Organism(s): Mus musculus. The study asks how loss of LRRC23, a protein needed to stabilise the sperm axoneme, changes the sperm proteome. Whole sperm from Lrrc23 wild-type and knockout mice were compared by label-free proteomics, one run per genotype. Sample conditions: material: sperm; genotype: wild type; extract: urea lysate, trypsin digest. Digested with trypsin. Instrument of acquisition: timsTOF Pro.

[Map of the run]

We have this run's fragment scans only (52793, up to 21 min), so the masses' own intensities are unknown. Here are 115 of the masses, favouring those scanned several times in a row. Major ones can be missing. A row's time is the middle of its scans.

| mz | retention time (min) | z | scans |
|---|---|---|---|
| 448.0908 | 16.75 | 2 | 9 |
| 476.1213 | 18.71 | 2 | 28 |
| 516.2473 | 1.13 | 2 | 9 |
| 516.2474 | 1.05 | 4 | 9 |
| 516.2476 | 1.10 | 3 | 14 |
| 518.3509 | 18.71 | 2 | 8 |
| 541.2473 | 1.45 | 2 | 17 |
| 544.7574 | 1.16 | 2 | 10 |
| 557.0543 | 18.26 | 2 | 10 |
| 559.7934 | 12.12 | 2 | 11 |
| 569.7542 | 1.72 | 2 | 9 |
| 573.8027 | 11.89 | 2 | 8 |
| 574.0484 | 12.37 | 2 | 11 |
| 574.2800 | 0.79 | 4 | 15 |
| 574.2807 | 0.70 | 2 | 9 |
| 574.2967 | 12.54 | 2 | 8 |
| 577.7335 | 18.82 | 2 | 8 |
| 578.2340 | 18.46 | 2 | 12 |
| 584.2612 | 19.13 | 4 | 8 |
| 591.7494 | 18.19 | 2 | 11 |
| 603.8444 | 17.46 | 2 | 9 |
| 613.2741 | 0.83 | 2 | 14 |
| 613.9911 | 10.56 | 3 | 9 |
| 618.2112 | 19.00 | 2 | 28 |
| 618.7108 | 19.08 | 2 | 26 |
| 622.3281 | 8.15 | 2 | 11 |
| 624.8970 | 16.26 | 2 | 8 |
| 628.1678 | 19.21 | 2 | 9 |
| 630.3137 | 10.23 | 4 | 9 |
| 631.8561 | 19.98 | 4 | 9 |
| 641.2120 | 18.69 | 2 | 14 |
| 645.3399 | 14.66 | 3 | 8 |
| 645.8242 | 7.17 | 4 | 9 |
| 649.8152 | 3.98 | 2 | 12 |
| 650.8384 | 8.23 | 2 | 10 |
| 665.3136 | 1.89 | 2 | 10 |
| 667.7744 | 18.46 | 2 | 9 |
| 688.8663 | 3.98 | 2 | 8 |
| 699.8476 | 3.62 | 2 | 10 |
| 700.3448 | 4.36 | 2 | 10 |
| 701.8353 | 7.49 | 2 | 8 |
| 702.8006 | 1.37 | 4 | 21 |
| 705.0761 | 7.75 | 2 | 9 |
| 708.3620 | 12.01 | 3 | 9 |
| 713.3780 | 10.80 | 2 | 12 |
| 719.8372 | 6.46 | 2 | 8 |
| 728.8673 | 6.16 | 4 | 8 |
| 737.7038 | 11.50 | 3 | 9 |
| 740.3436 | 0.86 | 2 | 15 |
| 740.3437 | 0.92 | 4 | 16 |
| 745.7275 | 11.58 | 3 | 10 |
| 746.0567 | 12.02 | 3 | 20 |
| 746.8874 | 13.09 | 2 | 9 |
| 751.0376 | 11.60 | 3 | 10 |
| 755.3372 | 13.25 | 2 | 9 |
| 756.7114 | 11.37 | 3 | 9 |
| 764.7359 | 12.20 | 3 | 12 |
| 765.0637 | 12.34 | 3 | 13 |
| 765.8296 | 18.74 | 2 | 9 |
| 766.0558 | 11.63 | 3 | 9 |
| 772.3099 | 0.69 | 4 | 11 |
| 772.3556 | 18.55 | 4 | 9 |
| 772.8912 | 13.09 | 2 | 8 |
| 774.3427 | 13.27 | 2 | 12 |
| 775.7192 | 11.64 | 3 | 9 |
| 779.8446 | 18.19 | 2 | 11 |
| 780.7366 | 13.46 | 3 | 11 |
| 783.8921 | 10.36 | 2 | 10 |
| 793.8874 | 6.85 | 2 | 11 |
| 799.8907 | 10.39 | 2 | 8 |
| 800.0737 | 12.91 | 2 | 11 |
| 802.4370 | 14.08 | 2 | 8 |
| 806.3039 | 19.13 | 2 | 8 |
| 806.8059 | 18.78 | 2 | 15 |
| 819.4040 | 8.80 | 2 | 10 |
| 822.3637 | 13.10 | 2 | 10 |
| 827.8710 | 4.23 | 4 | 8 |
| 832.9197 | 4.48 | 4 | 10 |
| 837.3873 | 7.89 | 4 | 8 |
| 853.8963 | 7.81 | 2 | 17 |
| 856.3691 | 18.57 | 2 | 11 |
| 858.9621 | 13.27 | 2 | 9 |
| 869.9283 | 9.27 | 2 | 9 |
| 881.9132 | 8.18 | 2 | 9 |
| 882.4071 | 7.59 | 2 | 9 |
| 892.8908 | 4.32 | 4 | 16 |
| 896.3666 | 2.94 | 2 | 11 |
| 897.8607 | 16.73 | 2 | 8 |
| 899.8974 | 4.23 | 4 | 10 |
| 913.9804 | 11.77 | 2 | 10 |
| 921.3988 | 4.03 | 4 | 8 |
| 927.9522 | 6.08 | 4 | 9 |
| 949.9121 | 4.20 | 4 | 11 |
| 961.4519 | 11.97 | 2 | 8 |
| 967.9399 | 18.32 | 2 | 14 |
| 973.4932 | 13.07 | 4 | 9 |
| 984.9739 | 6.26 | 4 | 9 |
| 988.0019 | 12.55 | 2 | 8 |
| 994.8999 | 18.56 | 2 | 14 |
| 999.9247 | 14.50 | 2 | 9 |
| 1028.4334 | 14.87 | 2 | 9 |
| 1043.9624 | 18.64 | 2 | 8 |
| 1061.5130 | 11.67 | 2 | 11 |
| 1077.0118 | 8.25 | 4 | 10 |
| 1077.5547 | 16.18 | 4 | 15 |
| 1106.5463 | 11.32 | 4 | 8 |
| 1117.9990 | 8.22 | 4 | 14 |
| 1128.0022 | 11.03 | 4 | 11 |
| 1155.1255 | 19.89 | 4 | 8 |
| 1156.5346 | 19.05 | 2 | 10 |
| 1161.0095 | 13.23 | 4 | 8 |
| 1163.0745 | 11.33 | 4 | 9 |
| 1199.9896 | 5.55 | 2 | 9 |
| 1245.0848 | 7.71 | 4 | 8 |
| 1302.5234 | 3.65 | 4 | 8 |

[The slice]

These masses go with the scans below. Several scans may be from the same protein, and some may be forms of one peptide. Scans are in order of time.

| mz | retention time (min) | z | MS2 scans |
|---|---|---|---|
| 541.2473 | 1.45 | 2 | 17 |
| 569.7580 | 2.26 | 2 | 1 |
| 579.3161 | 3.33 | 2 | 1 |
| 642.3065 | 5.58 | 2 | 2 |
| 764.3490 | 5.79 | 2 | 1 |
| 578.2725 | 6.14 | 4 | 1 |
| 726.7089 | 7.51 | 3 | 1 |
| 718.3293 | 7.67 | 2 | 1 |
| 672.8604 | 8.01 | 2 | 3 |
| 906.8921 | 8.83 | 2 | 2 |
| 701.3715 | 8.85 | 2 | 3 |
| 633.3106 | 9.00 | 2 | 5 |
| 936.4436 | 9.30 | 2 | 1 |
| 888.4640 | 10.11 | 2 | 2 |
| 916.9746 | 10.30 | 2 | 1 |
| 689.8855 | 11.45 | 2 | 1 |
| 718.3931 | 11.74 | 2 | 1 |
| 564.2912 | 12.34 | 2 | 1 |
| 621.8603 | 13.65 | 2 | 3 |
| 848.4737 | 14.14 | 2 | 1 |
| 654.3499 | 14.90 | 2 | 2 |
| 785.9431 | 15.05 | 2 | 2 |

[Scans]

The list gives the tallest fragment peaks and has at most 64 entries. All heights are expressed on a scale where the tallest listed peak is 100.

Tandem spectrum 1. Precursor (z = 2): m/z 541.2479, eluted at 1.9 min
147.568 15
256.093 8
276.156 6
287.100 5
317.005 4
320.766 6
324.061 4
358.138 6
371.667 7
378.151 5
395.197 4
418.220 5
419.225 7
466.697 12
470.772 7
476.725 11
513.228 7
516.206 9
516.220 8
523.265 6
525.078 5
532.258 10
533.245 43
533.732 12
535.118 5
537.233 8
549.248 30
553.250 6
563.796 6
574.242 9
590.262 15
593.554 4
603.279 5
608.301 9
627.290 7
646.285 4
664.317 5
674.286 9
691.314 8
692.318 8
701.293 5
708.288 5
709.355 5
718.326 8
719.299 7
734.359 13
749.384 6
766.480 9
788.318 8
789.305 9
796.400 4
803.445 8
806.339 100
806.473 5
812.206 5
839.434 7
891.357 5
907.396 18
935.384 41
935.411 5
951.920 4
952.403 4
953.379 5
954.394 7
Marked peaks:
276.156 → y2+ +EK
549.248 → y5+ +GTD
418.220 → b3+ +RFN
533.245 → b4+ +D
590.262 → b5+ +G
691.314 → b6+ +T
806.339 → b7+ +D
935.384 → b8+ +E
516.220 → b4-NH3+
674.286 → b6-NH3+
788.318 → b7-H2O+
789.305 → b7-NH3+
287.100 → int. NDG
ID: RFNDGTDEK
Posterior probability: 99%

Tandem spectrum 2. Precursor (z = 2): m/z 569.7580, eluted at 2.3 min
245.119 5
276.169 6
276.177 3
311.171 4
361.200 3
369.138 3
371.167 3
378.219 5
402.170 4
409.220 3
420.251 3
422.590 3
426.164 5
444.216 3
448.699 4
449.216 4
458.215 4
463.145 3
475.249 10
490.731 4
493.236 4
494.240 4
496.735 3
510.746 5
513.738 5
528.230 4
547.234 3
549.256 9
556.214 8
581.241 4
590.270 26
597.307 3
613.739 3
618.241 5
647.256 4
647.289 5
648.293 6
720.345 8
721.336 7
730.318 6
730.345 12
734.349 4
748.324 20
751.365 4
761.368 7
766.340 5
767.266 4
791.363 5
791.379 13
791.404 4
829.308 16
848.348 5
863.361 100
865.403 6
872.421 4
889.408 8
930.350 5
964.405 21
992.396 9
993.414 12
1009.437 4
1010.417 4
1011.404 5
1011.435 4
Relative to scan 1, this peptide measures about 57.02 Da heavier. Recurring here: that scan's y5+. Shifted by that mass: that scan's b3+ to 475.249, b4+ to 590.270, b5+ to 647.289, b6+ to 748.324, b7+ to 863.361.
Marked peaks:
549.256 → y5+
361.200 → b2+ +[Carbamidomethyl]-RF
475.249 → b3+ +N
590.270 → b4+ +D
647.289 → b5+ +G
748.324 → b6+ +T
863.361 → b7+ +D
992.396 → b8+ +E
647.256 → y6-NH3+
458.215 → b3-NH3+
730.318 → b6-H2O+
720.345 → a6+
ID: [Carbamidomethyl]-RFNDGTDEK
Posterior probability: 65%

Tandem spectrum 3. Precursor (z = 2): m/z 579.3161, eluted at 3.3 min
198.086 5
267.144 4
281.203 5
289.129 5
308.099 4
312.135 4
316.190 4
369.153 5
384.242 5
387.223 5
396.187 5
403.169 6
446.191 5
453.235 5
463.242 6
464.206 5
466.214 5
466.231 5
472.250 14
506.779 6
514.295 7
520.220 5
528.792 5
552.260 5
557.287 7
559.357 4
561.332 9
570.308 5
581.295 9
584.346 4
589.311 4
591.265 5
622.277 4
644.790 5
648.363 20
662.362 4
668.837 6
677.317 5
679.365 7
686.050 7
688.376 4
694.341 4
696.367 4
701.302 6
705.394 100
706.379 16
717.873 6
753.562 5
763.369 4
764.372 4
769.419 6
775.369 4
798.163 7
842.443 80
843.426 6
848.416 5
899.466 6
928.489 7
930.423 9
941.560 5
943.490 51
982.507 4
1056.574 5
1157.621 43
Marked peaks:
561.332 → y5+
648.363 → y6+ +S
705.394 → y7+ +G
842.443 → y8+ +H
943.490 → y9+ +T
472.250 → y9++
1056.574 → y10+ +L
528.792 → y10++
316.190 → b3+ +TLT
696.367 → b7+
463.242 → y9-H2O++
570.308 → precursor-H2O++
1157.621 → precursor+
387.223 → int. VVST
ID: TLTHGSVVSTR
Posterior probability: 99%

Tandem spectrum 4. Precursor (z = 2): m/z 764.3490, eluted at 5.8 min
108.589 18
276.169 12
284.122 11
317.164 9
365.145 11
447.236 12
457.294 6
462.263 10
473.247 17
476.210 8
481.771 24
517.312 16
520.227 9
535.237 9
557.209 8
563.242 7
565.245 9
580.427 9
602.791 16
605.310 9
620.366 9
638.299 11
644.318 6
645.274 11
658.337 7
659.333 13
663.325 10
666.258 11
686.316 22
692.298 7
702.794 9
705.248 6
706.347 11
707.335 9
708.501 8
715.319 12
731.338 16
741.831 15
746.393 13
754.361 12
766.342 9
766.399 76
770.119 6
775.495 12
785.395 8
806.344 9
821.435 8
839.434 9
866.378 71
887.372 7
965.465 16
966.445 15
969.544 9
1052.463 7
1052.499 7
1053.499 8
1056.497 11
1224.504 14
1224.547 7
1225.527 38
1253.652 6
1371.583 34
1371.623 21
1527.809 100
Marked peaks: none made
ID: not identified

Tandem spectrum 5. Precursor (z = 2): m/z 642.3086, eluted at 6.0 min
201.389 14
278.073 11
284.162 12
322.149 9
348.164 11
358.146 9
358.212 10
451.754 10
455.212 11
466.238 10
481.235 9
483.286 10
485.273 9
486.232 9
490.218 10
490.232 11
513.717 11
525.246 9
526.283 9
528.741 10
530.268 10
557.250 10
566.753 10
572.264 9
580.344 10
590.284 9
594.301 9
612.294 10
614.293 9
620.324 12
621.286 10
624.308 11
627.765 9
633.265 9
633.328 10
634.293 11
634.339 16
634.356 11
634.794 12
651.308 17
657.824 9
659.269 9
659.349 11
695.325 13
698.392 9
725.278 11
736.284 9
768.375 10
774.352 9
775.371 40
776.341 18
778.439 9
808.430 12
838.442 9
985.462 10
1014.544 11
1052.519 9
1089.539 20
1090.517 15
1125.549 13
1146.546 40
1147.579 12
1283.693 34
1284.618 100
Marked peaks:
490.232 → y4+
775.371 → y6+ +WV
1089.539 → y9+ +SNI
1146.546 → y10+ +G
695.325 → b6+
348.164 → b6++
455.212 → b8++ +VD
572.264 → y5-NH3+
985.462 → y8-NH3+
ID: HGSNIWVDEAR
Posterior probability: 99%

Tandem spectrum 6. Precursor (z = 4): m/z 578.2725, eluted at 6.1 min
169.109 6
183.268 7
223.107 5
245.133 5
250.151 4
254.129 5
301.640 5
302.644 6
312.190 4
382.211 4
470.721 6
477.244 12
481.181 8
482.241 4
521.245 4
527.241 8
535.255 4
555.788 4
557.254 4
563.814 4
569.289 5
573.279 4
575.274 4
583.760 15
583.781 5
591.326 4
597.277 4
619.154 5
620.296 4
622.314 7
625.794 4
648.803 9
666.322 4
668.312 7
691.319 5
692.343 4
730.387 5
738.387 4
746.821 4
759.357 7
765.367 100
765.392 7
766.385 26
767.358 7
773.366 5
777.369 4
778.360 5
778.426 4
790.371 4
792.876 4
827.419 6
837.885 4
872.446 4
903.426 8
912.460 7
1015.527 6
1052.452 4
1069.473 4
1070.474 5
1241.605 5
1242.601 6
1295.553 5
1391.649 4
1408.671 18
Marked peaks:
597.277 → y4+
668.312 → y5+ +A
765.367 → y6+ +P
1015.527 → y8+ +LH
1241.605 → y10+ +PE
767.358 → y12++ +YE
482.241 → b4+
777.369 → b7+ +HAS
470.721 → b8++ +Y
1069.473 → b9+ +E
583.781 → b10++ +P
1295.553 → b11+ +E
1408.671 → b12+ +L
773.366 → b13++ +H
481.181 → y3-NH3+
837.885 → y14-NH3++
301.640 → b5-NH3++
759.357 → b7-H2O+
1052.452 → b9-NH3+
1391.649 → b12-NH3+
477.244 → int. PELH
1070.474 → b9+ isotope
1242.601 → y10+ isotope
ID: NNRPHASYEPELHPAVC[Carbamidomethyl]YR
Posterior probability: 99%

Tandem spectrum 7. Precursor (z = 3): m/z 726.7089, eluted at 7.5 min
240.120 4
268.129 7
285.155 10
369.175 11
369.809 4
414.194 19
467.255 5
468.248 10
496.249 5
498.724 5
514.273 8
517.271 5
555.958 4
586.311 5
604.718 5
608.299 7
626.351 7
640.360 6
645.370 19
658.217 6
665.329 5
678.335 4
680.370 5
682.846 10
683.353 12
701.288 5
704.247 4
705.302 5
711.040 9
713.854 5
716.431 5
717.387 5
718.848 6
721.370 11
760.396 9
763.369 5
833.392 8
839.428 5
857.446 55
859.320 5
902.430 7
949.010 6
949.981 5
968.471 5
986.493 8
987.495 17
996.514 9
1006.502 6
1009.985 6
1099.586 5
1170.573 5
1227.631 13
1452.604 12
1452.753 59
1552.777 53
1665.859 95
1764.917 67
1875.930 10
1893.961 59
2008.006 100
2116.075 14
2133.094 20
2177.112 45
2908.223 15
Marked peaks:
517.271 → y4+
645.370 → y5+ +K
760.396 → y6+ +D
857.446 → y7+ +P
986.493 → y8+ +E
1099.586 → y9+ +I
1227.631 → y11+ +GA
682.846 → y12++ +H
1552.777 → y14+ +TS
1665.859 → y15+ +I
1764.917 → y16+ +V
1893.961 → y17+ +E
2008.006 → y18+ +N
285.155 → b2+ +[Carbamidomethyl]-LN
414.194 → b3+ +E
626.351 → b5+ +VI
839.428 → y7-H2O+
968.471 → y8-H2O+
1875.930 → y17-H2O+
268.129 → b2-NH3+
683.353 → y12++ isotope
ID: [Carbamidomethyl]-LNEVITSHGAIEPDKDNIR
Posterior probability: 80%

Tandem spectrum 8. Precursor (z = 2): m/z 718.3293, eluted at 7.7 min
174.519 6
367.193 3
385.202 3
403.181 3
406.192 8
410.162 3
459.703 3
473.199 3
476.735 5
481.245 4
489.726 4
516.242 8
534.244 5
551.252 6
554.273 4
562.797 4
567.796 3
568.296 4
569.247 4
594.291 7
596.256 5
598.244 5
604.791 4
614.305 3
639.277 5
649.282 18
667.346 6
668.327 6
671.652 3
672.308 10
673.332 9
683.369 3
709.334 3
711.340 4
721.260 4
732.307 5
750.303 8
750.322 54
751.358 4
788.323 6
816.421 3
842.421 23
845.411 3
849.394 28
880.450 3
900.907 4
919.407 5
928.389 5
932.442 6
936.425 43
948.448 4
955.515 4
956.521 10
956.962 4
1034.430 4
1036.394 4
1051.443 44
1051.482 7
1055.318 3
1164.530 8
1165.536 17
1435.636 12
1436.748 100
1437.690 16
Marked peaks:
406.192 → y3+ +D[Carbamidomethyl]SK
534.244 → y4+ +Q
649.282 → y5+ +D
750.322 → y6+ +T
849.394 → y7+ +V
936.425 → y8+ +S
1051.443 → y9+ +D
1164.530 → y10+ +L
385.202 → b4+
516.242 → y4-H2O+
732.307 → y6-H2O+
919.407 → y8-NH3+
459.703 → y8-H2O++
1034.430 → y9-NH3+
367.193 → b4-H2O+
569.247 → b6-H2O+
668.327 → b7-H2O+
709.334 → precursor-H2O++
403.181 → int. DSVT
ID: DGVLDSVTDQD[Carbamidomethyl]SK
Posterior probability: 70%

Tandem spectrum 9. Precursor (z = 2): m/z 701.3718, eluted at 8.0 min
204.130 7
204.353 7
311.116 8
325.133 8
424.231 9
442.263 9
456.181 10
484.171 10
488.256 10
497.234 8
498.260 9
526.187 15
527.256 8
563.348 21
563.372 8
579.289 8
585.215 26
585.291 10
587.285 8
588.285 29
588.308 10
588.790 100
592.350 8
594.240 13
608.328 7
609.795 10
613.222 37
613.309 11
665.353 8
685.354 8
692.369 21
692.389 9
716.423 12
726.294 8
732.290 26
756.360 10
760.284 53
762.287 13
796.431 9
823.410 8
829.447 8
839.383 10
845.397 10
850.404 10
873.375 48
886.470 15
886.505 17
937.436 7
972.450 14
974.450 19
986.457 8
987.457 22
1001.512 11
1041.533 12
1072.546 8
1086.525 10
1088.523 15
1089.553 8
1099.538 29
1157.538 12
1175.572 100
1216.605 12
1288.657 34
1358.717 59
Marked peaks: none made
ID: unassigned

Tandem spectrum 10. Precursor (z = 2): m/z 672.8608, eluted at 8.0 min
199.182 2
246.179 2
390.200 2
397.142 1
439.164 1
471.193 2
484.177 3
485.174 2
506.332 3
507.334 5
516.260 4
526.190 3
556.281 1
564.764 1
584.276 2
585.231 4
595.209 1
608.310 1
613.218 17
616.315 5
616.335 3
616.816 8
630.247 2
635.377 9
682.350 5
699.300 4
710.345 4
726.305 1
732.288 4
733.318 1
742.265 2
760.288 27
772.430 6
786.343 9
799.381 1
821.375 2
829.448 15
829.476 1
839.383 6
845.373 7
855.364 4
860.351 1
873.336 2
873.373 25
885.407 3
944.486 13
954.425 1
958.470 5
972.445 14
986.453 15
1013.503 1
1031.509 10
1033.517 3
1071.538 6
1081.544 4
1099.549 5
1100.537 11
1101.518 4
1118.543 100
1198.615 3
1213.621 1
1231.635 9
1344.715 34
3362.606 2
Marked peaks:
246.179 → y2+ +VK
506.332 → y4+ +FI
635.377 → y5+ +E
772.430 → y6+ +H
829.448 → y7+ +G
944.486 → y8+ +D
1031.509 → y9+ +S
1118.543 → y10+ +S
1231.635 → y11+ +I
616.315 → y11++
516.260 → b5+
710.345 → b7+ +GH
839.383 → b8+ +E
986.453 → b9+ +F
1099.549 → b10+ +I
1198.615 → b11+ +V
1013.503 → y9-H2O+
1100.537 → y10-H2O+
1101.518 → y10-NH3+
1213.621 → y11-H2O+
821.375 → b8-H2O+
1081.544 → b10-H2O+
199.182 → a2+
682.350 → a7+
1071.538 → a10+
1344.715 → precursor+
390.200 → int. EFI
397.142 → int. SDGH
471.193 → int. GHEF
ID: LISSDGHEFIVK
Posterior probability: 99%

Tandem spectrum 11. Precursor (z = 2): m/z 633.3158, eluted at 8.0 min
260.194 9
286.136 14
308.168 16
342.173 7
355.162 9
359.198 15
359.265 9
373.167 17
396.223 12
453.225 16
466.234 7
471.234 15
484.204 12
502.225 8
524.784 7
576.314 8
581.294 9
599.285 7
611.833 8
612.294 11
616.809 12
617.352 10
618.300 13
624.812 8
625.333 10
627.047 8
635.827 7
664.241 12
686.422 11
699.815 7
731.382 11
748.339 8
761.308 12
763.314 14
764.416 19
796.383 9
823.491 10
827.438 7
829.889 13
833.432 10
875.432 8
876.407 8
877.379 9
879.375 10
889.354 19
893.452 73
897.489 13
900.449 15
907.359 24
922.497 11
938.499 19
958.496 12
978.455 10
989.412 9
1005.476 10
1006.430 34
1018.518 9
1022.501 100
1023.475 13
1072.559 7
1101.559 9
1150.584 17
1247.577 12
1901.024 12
Marked peaks:
260.194 → y2+ +LK
359.265 → y3+ +V
617.352 → y5+ +EE
764.416 → y6+ +F
893.452 → y7+ +E
1022.501 → y8+ +E
1150.584 → y9+ +K
373.167 → b3+ +DKE
907.359 → b7+
1006.430 → b8+ +V
875.432 → y7-H2O+
1005.476 → y8-NH3+
355.162 → b3-H2O+
484.204 → b4-H2O+
761.308 → b6-NH3+
889.354 → b7-H2O+
989.412 → b8-NH3+
624.812 → precursor-NH3++
ID: DKEEFEEVLK
Posterior probability: 99%

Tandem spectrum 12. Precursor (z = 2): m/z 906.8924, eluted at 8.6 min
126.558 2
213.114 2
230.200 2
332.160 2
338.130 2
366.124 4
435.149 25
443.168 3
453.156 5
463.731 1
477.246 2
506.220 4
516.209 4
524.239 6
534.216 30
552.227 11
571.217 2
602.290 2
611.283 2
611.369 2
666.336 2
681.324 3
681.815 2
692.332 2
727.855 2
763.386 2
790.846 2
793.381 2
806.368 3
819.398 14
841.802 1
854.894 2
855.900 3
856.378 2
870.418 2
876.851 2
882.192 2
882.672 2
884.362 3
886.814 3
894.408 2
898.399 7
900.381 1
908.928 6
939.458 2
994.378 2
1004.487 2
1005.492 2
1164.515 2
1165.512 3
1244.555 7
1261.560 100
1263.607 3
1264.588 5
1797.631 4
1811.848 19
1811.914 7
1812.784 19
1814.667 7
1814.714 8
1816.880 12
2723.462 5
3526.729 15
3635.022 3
Marked peaks:
477.246 → y4+
819.398 → y7+ +QDV
1004.487 → y9+ +GQ
1164.515 → y10+ +C[Carbamidomethyl]
1261.560 → y11+ +P
366.124 → b3+ +DSY
453.156 → b4+ +S
552.227 → b5+ +V
994.378 → b9+
1244.555 → y11-NH3+
435.149 → b4-H2O+
534.216 → b5-H2O+
338.130 → a3+
898.399 → precursor-NH3++
1812.784 → precursor+
443.168 → int. PC[Carbamidomethyl]GQ
1005.492 → y9+ isotope
ID: DSYSVPC[Carbamidomethyl]GQQDVLC[Carbamidomethyl]GK
Posterior probability: 90%

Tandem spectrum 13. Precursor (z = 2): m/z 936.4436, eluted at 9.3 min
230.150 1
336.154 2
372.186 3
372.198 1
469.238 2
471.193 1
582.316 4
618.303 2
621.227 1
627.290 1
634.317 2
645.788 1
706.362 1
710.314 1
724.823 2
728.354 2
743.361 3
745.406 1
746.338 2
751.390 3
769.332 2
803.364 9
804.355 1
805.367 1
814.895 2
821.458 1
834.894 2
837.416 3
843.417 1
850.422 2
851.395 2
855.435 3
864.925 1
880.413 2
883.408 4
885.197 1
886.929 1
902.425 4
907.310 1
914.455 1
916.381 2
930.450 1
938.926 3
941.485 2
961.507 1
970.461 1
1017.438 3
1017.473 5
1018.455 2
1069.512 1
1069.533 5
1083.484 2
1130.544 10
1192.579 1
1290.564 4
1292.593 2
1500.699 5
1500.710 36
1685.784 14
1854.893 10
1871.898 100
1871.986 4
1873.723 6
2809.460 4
Marked peaks:
746.338 → y7+
803.364 → y8+ +G
902.425 → y9+ +V
1017.473 → y10+ +D
1130.544 → y11+ +L
1290.564 → y12+ +C[Carbamidomethyl]
645.788 → y12++
1500.710 → y14+ +PL
814.895 → y15++ +Q
1685.784 → y16+ +G
372.186 → b4+
469.238 → b5+ +P
582.316 → b6+ +L
855.435 → b8+ +C[Carbamidomethyl]L
970.461 → b9+ +D
1069.533 → b10+ +V
834.894 → y16-NH3++
837.416 → b8-H2O+
ID: SVGQPLC[Carbamidomethyl]LDVGENNQGGK
Posterior probability: 99%

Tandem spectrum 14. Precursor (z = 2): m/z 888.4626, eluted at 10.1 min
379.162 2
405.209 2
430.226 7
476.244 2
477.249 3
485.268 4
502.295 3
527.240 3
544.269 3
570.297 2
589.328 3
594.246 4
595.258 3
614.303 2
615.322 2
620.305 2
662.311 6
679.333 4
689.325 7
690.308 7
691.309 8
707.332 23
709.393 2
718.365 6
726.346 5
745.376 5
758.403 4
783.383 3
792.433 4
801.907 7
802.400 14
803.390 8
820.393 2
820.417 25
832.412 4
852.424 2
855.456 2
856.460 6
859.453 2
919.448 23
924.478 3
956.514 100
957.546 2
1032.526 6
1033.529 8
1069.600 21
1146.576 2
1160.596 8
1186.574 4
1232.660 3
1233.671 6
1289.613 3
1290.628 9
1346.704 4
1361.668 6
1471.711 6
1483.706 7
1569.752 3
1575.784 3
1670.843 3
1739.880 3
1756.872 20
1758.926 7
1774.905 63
Marked peaks:
502.295 → y4+
758.403 → y6+ +QQ
859.453 → y7+ +T
956.514 → y8+ +P
1069.600 → y9+ +I
1232.660 → y10+ +Y
1346.704 → y11+ +N
1575.784 → y13+ +QT
430.226 → b4+
544.269 → b5+ +N
707.332 → b6+ +Y
820.417 → b7+ +I
1146.576 → b10+ +PTQ
485.268 → y4-NH3+
527.240 → b5-NH3+
689.325 → b6-H2O+
690.308 → b6-NH3+
802.400 → b7-H2O+
803.390 → b7-NH3+
1471.711 → b13-NH3+
679.333 → a6+
379.162 → int. TNY
ID: ISQTNYIPTQQDVLR
Posterior probability: 99%
Probably mixed in: ATLQAEQLSNELATER, 2+, precursor 887.45. Ions: y3+ 405.209, y4+ 476.244, y5+ 589.328, y6+ 718.365, y7+ 832.412, b8+ 855.456, y8+ 919.448, y9+ 1032.526

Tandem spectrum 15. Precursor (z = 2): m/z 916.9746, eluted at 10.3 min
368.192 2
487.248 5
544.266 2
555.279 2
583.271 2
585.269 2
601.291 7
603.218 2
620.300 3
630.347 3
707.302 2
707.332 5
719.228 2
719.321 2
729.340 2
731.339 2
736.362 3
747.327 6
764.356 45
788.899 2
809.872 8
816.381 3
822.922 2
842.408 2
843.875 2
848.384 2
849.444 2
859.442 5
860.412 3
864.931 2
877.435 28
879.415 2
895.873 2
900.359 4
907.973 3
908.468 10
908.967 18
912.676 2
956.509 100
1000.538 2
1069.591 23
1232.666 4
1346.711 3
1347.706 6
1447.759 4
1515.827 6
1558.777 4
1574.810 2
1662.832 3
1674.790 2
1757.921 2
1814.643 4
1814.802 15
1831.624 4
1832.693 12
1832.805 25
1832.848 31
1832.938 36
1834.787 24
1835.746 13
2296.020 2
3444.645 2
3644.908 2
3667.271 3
Against scan 14, the neutral mass is about 57.02 Da heavier. The peaks in common include scan 14's y8+, y9+, y10+ and y11+. Moved by the same mass: that scan's b4+ to 487.248, b5+ to 601.291, b6+ to 764.356, b7+ to 877.435.
Marked peaks:
630.347 → y5+
956.509 → y8+ +PTQ
1069.591 → y9+ +I
1232.666 → y10+ +Y
1346.711 → y11+ +N
1447.759 → y12+ +T
1662.832 → y14+ +SQ
487.248 → b4+
601.291 → b5+ +N
764.356 → b6+ +Y
877.435 → b7+ +I
1558.777 → y13-NH3+
822.922 → y14-H2O++
368.192 → b3-H2O+
583.271 → b5-H2O+
747.327 → b6-NH3+
860.412 → b7-NH3+
736.362 → a6+
849.444 → a7+
907.973 → precursor-H2O++
908.468 → precursor-NH3++
1832.938 → precursor+
908.967 → precursor-NH3++ isotope
ID: [Carbamidomethyl]-ISQTNYIPTQQDVLR
Posterior probability: 85%

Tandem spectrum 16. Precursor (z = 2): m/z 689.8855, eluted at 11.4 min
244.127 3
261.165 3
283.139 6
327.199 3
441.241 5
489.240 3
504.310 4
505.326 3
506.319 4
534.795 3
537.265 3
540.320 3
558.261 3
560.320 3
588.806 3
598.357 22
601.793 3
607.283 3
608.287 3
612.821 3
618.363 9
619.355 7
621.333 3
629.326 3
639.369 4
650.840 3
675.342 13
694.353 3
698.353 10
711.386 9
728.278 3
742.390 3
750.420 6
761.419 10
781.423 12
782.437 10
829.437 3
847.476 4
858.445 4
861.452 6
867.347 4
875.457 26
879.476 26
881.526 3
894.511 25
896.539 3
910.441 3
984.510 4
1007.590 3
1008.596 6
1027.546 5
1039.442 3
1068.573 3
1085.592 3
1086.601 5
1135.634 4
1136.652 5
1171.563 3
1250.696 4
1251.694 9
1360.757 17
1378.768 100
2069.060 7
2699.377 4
Marked peaks:
504.310 → y4+
618.363 → y5+ +N
781.423 → y6+ +Y
894.511 → y7+ +L
1007.590 → y8+ +L
1135.634 → y9+ +Q
1250.696 → y10+ +D
244.127 → b2+ +KD
598.357 → b5+ +QLL
761.419 → b6+ +Y
875.457 → b7+ +N
1085.592 → b9+ +PL
858.445 → b7-NH3+
1068.573 → b9-NH3+
534.795 → b9-NH3++
1378.768 → precursor+
ID: KDQLLYNPLFK
Posterior probability: 99%

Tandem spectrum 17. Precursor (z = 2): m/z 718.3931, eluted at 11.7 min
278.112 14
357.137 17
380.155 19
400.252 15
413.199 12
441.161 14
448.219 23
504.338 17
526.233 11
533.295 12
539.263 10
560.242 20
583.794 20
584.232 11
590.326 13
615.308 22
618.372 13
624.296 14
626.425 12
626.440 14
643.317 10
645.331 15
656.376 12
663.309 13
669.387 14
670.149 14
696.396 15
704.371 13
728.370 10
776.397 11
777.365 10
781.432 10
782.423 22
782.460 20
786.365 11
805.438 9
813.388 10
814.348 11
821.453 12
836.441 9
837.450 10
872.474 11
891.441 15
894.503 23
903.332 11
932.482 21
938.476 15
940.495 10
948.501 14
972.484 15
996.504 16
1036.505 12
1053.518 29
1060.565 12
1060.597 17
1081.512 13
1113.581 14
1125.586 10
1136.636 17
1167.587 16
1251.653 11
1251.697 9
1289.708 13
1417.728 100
Marked peaks:
618.372 → y5+
781.432 → y6+ +Y
894.503 → y7+ +L
932.482 → b7+
1289.708 → b10+ +PLF
1125.586 → b9-NH3+
ID: KD[Carbamidomethyl]QLLYNPLFK
Posterior probability: 15%
Alternatives: K[Carbamidomethyl]DQLLYNPLFK 5%; [Carbamidomethyl]-KDQLLYNPLFK 5%
The peaks do not settle the modification site.

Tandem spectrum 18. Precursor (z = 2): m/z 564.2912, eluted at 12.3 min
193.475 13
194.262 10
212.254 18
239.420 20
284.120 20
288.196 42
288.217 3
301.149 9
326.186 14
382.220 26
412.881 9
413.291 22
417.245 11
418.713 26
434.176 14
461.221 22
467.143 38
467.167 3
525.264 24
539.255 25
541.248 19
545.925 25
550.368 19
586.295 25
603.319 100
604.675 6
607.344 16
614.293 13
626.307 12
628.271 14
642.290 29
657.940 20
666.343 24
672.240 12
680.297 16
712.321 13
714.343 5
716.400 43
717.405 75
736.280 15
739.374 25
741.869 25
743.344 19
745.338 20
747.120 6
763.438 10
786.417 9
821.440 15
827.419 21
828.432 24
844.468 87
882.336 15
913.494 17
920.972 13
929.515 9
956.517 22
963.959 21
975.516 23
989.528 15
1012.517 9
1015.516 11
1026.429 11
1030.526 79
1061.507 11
Marked peaks:
417.245 → y3+ +EIR
603.319 → y4+ +W
716.400 → y5+ +I
844.468 → y6+ +Q
1030.526 → y8+ +GE
284.120 → b3+ +PGE
525.264 → b5+ +QI
586.295 → y4-NH3+
1012.517 → y8-H2O+
ID: PGEQIWEIR
Posterior probability: 99%

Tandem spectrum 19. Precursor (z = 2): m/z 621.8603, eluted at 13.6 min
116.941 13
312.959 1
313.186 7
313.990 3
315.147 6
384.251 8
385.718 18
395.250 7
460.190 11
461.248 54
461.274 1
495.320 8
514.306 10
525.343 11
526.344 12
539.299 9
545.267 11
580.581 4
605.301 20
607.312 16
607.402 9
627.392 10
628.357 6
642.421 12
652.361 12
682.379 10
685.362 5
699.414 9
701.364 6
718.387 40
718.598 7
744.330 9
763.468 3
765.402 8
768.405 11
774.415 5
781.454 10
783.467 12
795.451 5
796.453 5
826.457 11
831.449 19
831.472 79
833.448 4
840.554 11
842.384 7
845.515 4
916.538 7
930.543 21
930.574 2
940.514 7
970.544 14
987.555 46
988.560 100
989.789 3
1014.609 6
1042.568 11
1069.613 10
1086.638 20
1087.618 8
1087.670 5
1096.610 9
Marked peaks:
461.248 → y3+ +WQK
605.301 → y5+ +GS
718.387 → y6+ +L
831.472 → y7+ +L
930.543 → y8+ +V
987.555 → y9+ +G
1086.638 → y10+ +V
313.186 → b3+ +[Carbamidomethyl]-VVG
525.343 → b5+ +VL
1096.610 → b10+
701.364 → y6-NH3+
970.544 → y9-NH3+
1069.613 → y10-NH3+
315.147 → int. WQ
ID: [Carbamidomethyl]-VVGVLLGSWQK
Posterior probability: 85%

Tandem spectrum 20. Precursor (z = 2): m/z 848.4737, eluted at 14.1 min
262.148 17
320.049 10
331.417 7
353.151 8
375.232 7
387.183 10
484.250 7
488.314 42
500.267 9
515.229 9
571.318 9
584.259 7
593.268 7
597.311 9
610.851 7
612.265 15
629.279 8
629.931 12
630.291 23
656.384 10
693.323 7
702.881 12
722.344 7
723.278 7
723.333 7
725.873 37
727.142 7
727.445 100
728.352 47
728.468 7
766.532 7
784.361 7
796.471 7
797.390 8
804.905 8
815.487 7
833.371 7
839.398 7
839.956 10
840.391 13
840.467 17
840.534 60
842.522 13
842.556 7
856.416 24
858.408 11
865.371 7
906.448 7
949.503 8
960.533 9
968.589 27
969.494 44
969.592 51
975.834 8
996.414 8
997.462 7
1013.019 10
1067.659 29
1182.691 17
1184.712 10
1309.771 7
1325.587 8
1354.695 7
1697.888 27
Marked peaks:
262.148 → y2+ +SR
375.232 → y3+ +L
488.314 → y4+ +L
727.445 → y7+ +PAA
840.534 → y8+ +L
968.589 → y9+ +Q
1067.659 → y10+ +V
1309.771 → y12+ +QN
387.183 → b3+ +[Carbamidomethyl]-SLE
629.279 → b5+ +QN
728.352 → b6+ +V
856.416 → b7+ +Q
969.494 → b8+ +L
612.265 → b5-NH3+
839.398 → b7-NH3+
839.956 → precursor-NH3++
ID: [Carbamidomethyl]-SLEQNVQLPAALLSR
Posterior probability: 45%
Alternatives: SLE[Carbamidomethyl]QNVQLPAALLSR 20%
The peaks do not settle the modification site.

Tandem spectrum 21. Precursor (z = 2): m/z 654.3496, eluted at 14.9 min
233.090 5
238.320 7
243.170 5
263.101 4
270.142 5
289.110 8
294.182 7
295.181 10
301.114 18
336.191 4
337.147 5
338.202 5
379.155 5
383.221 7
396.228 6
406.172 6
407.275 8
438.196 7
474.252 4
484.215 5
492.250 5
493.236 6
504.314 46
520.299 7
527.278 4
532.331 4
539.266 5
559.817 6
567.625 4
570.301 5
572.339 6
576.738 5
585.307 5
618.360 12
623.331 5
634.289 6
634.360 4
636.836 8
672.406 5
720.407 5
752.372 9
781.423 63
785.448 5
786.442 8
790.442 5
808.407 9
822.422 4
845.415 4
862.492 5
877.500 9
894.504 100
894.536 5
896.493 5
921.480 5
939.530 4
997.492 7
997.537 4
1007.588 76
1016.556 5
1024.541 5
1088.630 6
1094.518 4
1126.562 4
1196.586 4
Against scan 16, this peptide measures about 71.07 Da lighter. The peaks in common include scan 16's y4+, y5+, y6+, y7+ and y8+. Moved by the same mass: that scan's b5+ to 527.278 (b4+ here).
Marked peaks:
294.182 → y2+ +FK
504.314 → y4+ +PL
618.360 → y5+ +N
781.423 → y6+ +Y
894.504 → y7+ +L
1007.588 → y8+ +L
301.114 → b2+ +[Carbamidomethyl]-DQ
527.278 → b4+ +LL
559.817 → y9-NH3++
997.492 → b8-NH3+
ID: [Carbamidomethyl]-DQLLYNPLFK
Posterior probability: 65%
Alternatives: D[Carbamidomethyl]QLLYNPLFK 10%
The peaks do not settle the modification site.

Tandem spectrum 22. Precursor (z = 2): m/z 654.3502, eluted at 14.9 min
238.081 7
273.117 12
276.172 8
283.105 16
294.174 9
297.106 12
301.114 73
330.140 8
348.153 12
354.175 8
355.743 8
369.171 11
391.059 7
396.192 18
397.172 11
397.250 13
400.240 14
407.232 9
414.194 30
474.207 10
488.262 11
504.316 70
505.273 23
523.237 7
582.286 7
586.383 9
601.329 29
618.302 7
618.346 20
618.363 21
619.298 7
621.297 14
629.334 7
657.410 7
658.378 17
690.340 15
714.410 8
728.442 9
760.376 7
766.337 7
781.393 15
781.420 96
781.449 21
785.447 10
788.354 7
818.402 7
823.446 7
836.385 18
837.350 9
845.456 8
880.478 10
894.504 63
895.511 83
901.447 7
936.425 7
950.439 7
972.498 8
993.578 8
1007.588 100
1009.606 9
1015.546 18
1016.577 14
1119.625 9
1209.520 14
Against scan 16, the neutral mass is about 71.07 Da lighter. Recurring here: scan 16's y4+, y5+, y6+, y7+ and y8+. Shifted by that mass: scan 16's b6+ to 690.340 (b5+ here).
Marked peaks:
504.316 → y4+
618.363 → y5+ +N
781.420 → y6+ +Y
894.504 → y7+ +L
1007.588 → y8+ +L
301.114 → b2+ +[Carbamidomethyl]-DQ
414.194 → b3+ +L
690.340 → b5+ +LY
901.447 → b7+ +NP
276.172 → y2-H2O+
601.329 → y5-NH3+
283.105 → b2-H2O+
396.192 → b3-H2O+
397.172 → b3-NH3+
273.117 → a2+
ID: [Carbamidomethyl]-DQLLYNPLFK
Posterior probability: 50%
Alternatives: D[Carbamidomethyl]QLLYNPLFK 15%
The peaks do not settle the modification site.

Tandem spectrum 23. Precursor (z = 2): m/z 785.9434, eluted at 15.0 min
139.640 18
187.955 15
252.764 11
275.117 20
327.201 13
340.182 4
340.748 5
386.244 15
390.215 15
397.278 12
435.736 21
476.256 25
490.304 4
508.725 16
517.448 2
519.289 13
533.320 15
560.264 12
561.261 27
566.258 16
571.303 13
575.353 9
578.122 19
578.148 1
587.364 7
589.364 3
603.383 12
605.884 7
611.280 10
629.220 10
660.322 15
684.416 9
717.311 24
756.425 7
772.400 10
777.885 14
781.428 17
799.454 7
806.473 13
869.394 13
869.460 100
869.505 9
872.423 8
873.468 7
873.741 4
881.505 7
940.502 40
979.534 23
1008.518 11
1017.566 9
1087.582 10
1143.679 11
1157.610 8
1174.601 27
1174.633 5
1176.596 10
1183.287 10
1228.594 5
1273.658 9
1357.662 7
Marked peaks:
560.264 → y4+
772.400 → y6+ +LV
869.460 → y7+ +P
940.502 → y8+ +A
1087.582 → y9+ +F
1174.601 → y10+ +S
1273.658 → y11+ +V
397.278 → b4+
684.416 → b7-H2O+
ID: ILAVSFAPLVQPC[Carbamidomethyl]R
Posterior probability: 99%

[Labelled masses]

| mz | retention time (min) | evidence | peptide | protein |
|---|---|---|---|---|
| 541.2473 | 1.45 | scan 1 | RFNDGTDEK | Atp5f1a |
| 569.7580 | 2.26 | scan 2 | [Carbamidomethyl]-RFNDGTDEK (uncertain) | Atp5f1a, if the peptide is right |
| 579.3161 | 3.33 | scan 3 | TLTHGSVVSTR | Fabp3 |
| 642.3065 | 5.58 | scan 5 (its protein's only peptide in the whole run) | HGSNIWVDEAR | Dpp8 (rests on one peptide) |
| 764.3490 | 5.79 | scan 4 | unlabelled | - |
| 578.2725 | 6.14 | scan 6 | NNRPHASYEPELHPAVC[Carbamidomethyl]YR | Tbpl1 |
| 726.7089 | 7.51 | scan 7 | [Carbamidomethyl]-LNEVITSHGAIEPDKDNIR (uncertain) | Nmt2, if the peptide is right |
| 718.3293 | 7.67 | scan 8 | DGVLDSVTDQD[Carbamidomethyl]SK (uncertain) | - |
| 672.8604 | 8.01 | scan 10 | LISSDGHEFIVK | Eloc |
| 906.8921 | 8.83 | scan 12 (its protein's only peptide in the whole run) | DSYSVPC[Carbamidomethyl]GQQDVLC[Carbamidomethyl]GK | Adam18 (rests on one peptide) |
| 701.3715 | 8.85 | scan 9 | unlabelled | - |
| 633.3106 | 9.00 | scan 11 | DKEEFEEVLK | Txndc2 |
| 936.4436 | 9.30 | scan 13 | SVGQPLC[Carbamidomethyl]LDVGENNQGGK | Galnt3 |
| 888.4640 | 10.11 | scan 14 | ISQTNYIPTQQDVLR | Gnai3 |
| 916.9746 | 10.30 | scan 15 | [Carbamidomethyl]-ISQTNYIPTQQDVLR | Gnai3 |
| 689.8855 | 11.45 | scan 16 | KDQLLYNPLFK | Galnt3 |
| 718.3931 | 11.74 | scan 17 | KD[Carbamidomethyl]QLLYNPLFK (only a guess) | Galnt3, if the peptide is right |
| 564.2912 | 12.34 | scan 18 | PGEQIWEIR | Galnt3 |
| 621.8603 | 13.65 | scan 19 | [Carbamidomethyl]-VVGVLLGSWQK | Psmd7 |
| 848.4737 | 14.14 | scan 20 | [Carbamidomethyl]-SLEQNVQLPAALLSR (only a guess) | Mcm7, if the peptide is right |
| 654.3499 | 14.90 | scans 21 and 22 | [Carbamidomethyl]-DQLLYNPLFK (uncertain) | Galnt3, if the peptide is right |
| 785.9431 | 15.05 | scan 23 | ILAVSFAPLVQPC[Carbamidomethyl]R | Pcmtd2 |

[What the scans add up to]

- Scans 13, 16 and 18: 3 peptides of Polypeptide N-acetylgalactosaminyltransferase 3 (Galnt3, P70419). These scans cover residues 511-528 and 584-603 of its 633 residues. Scans 17, 21 and 22 may belong here too.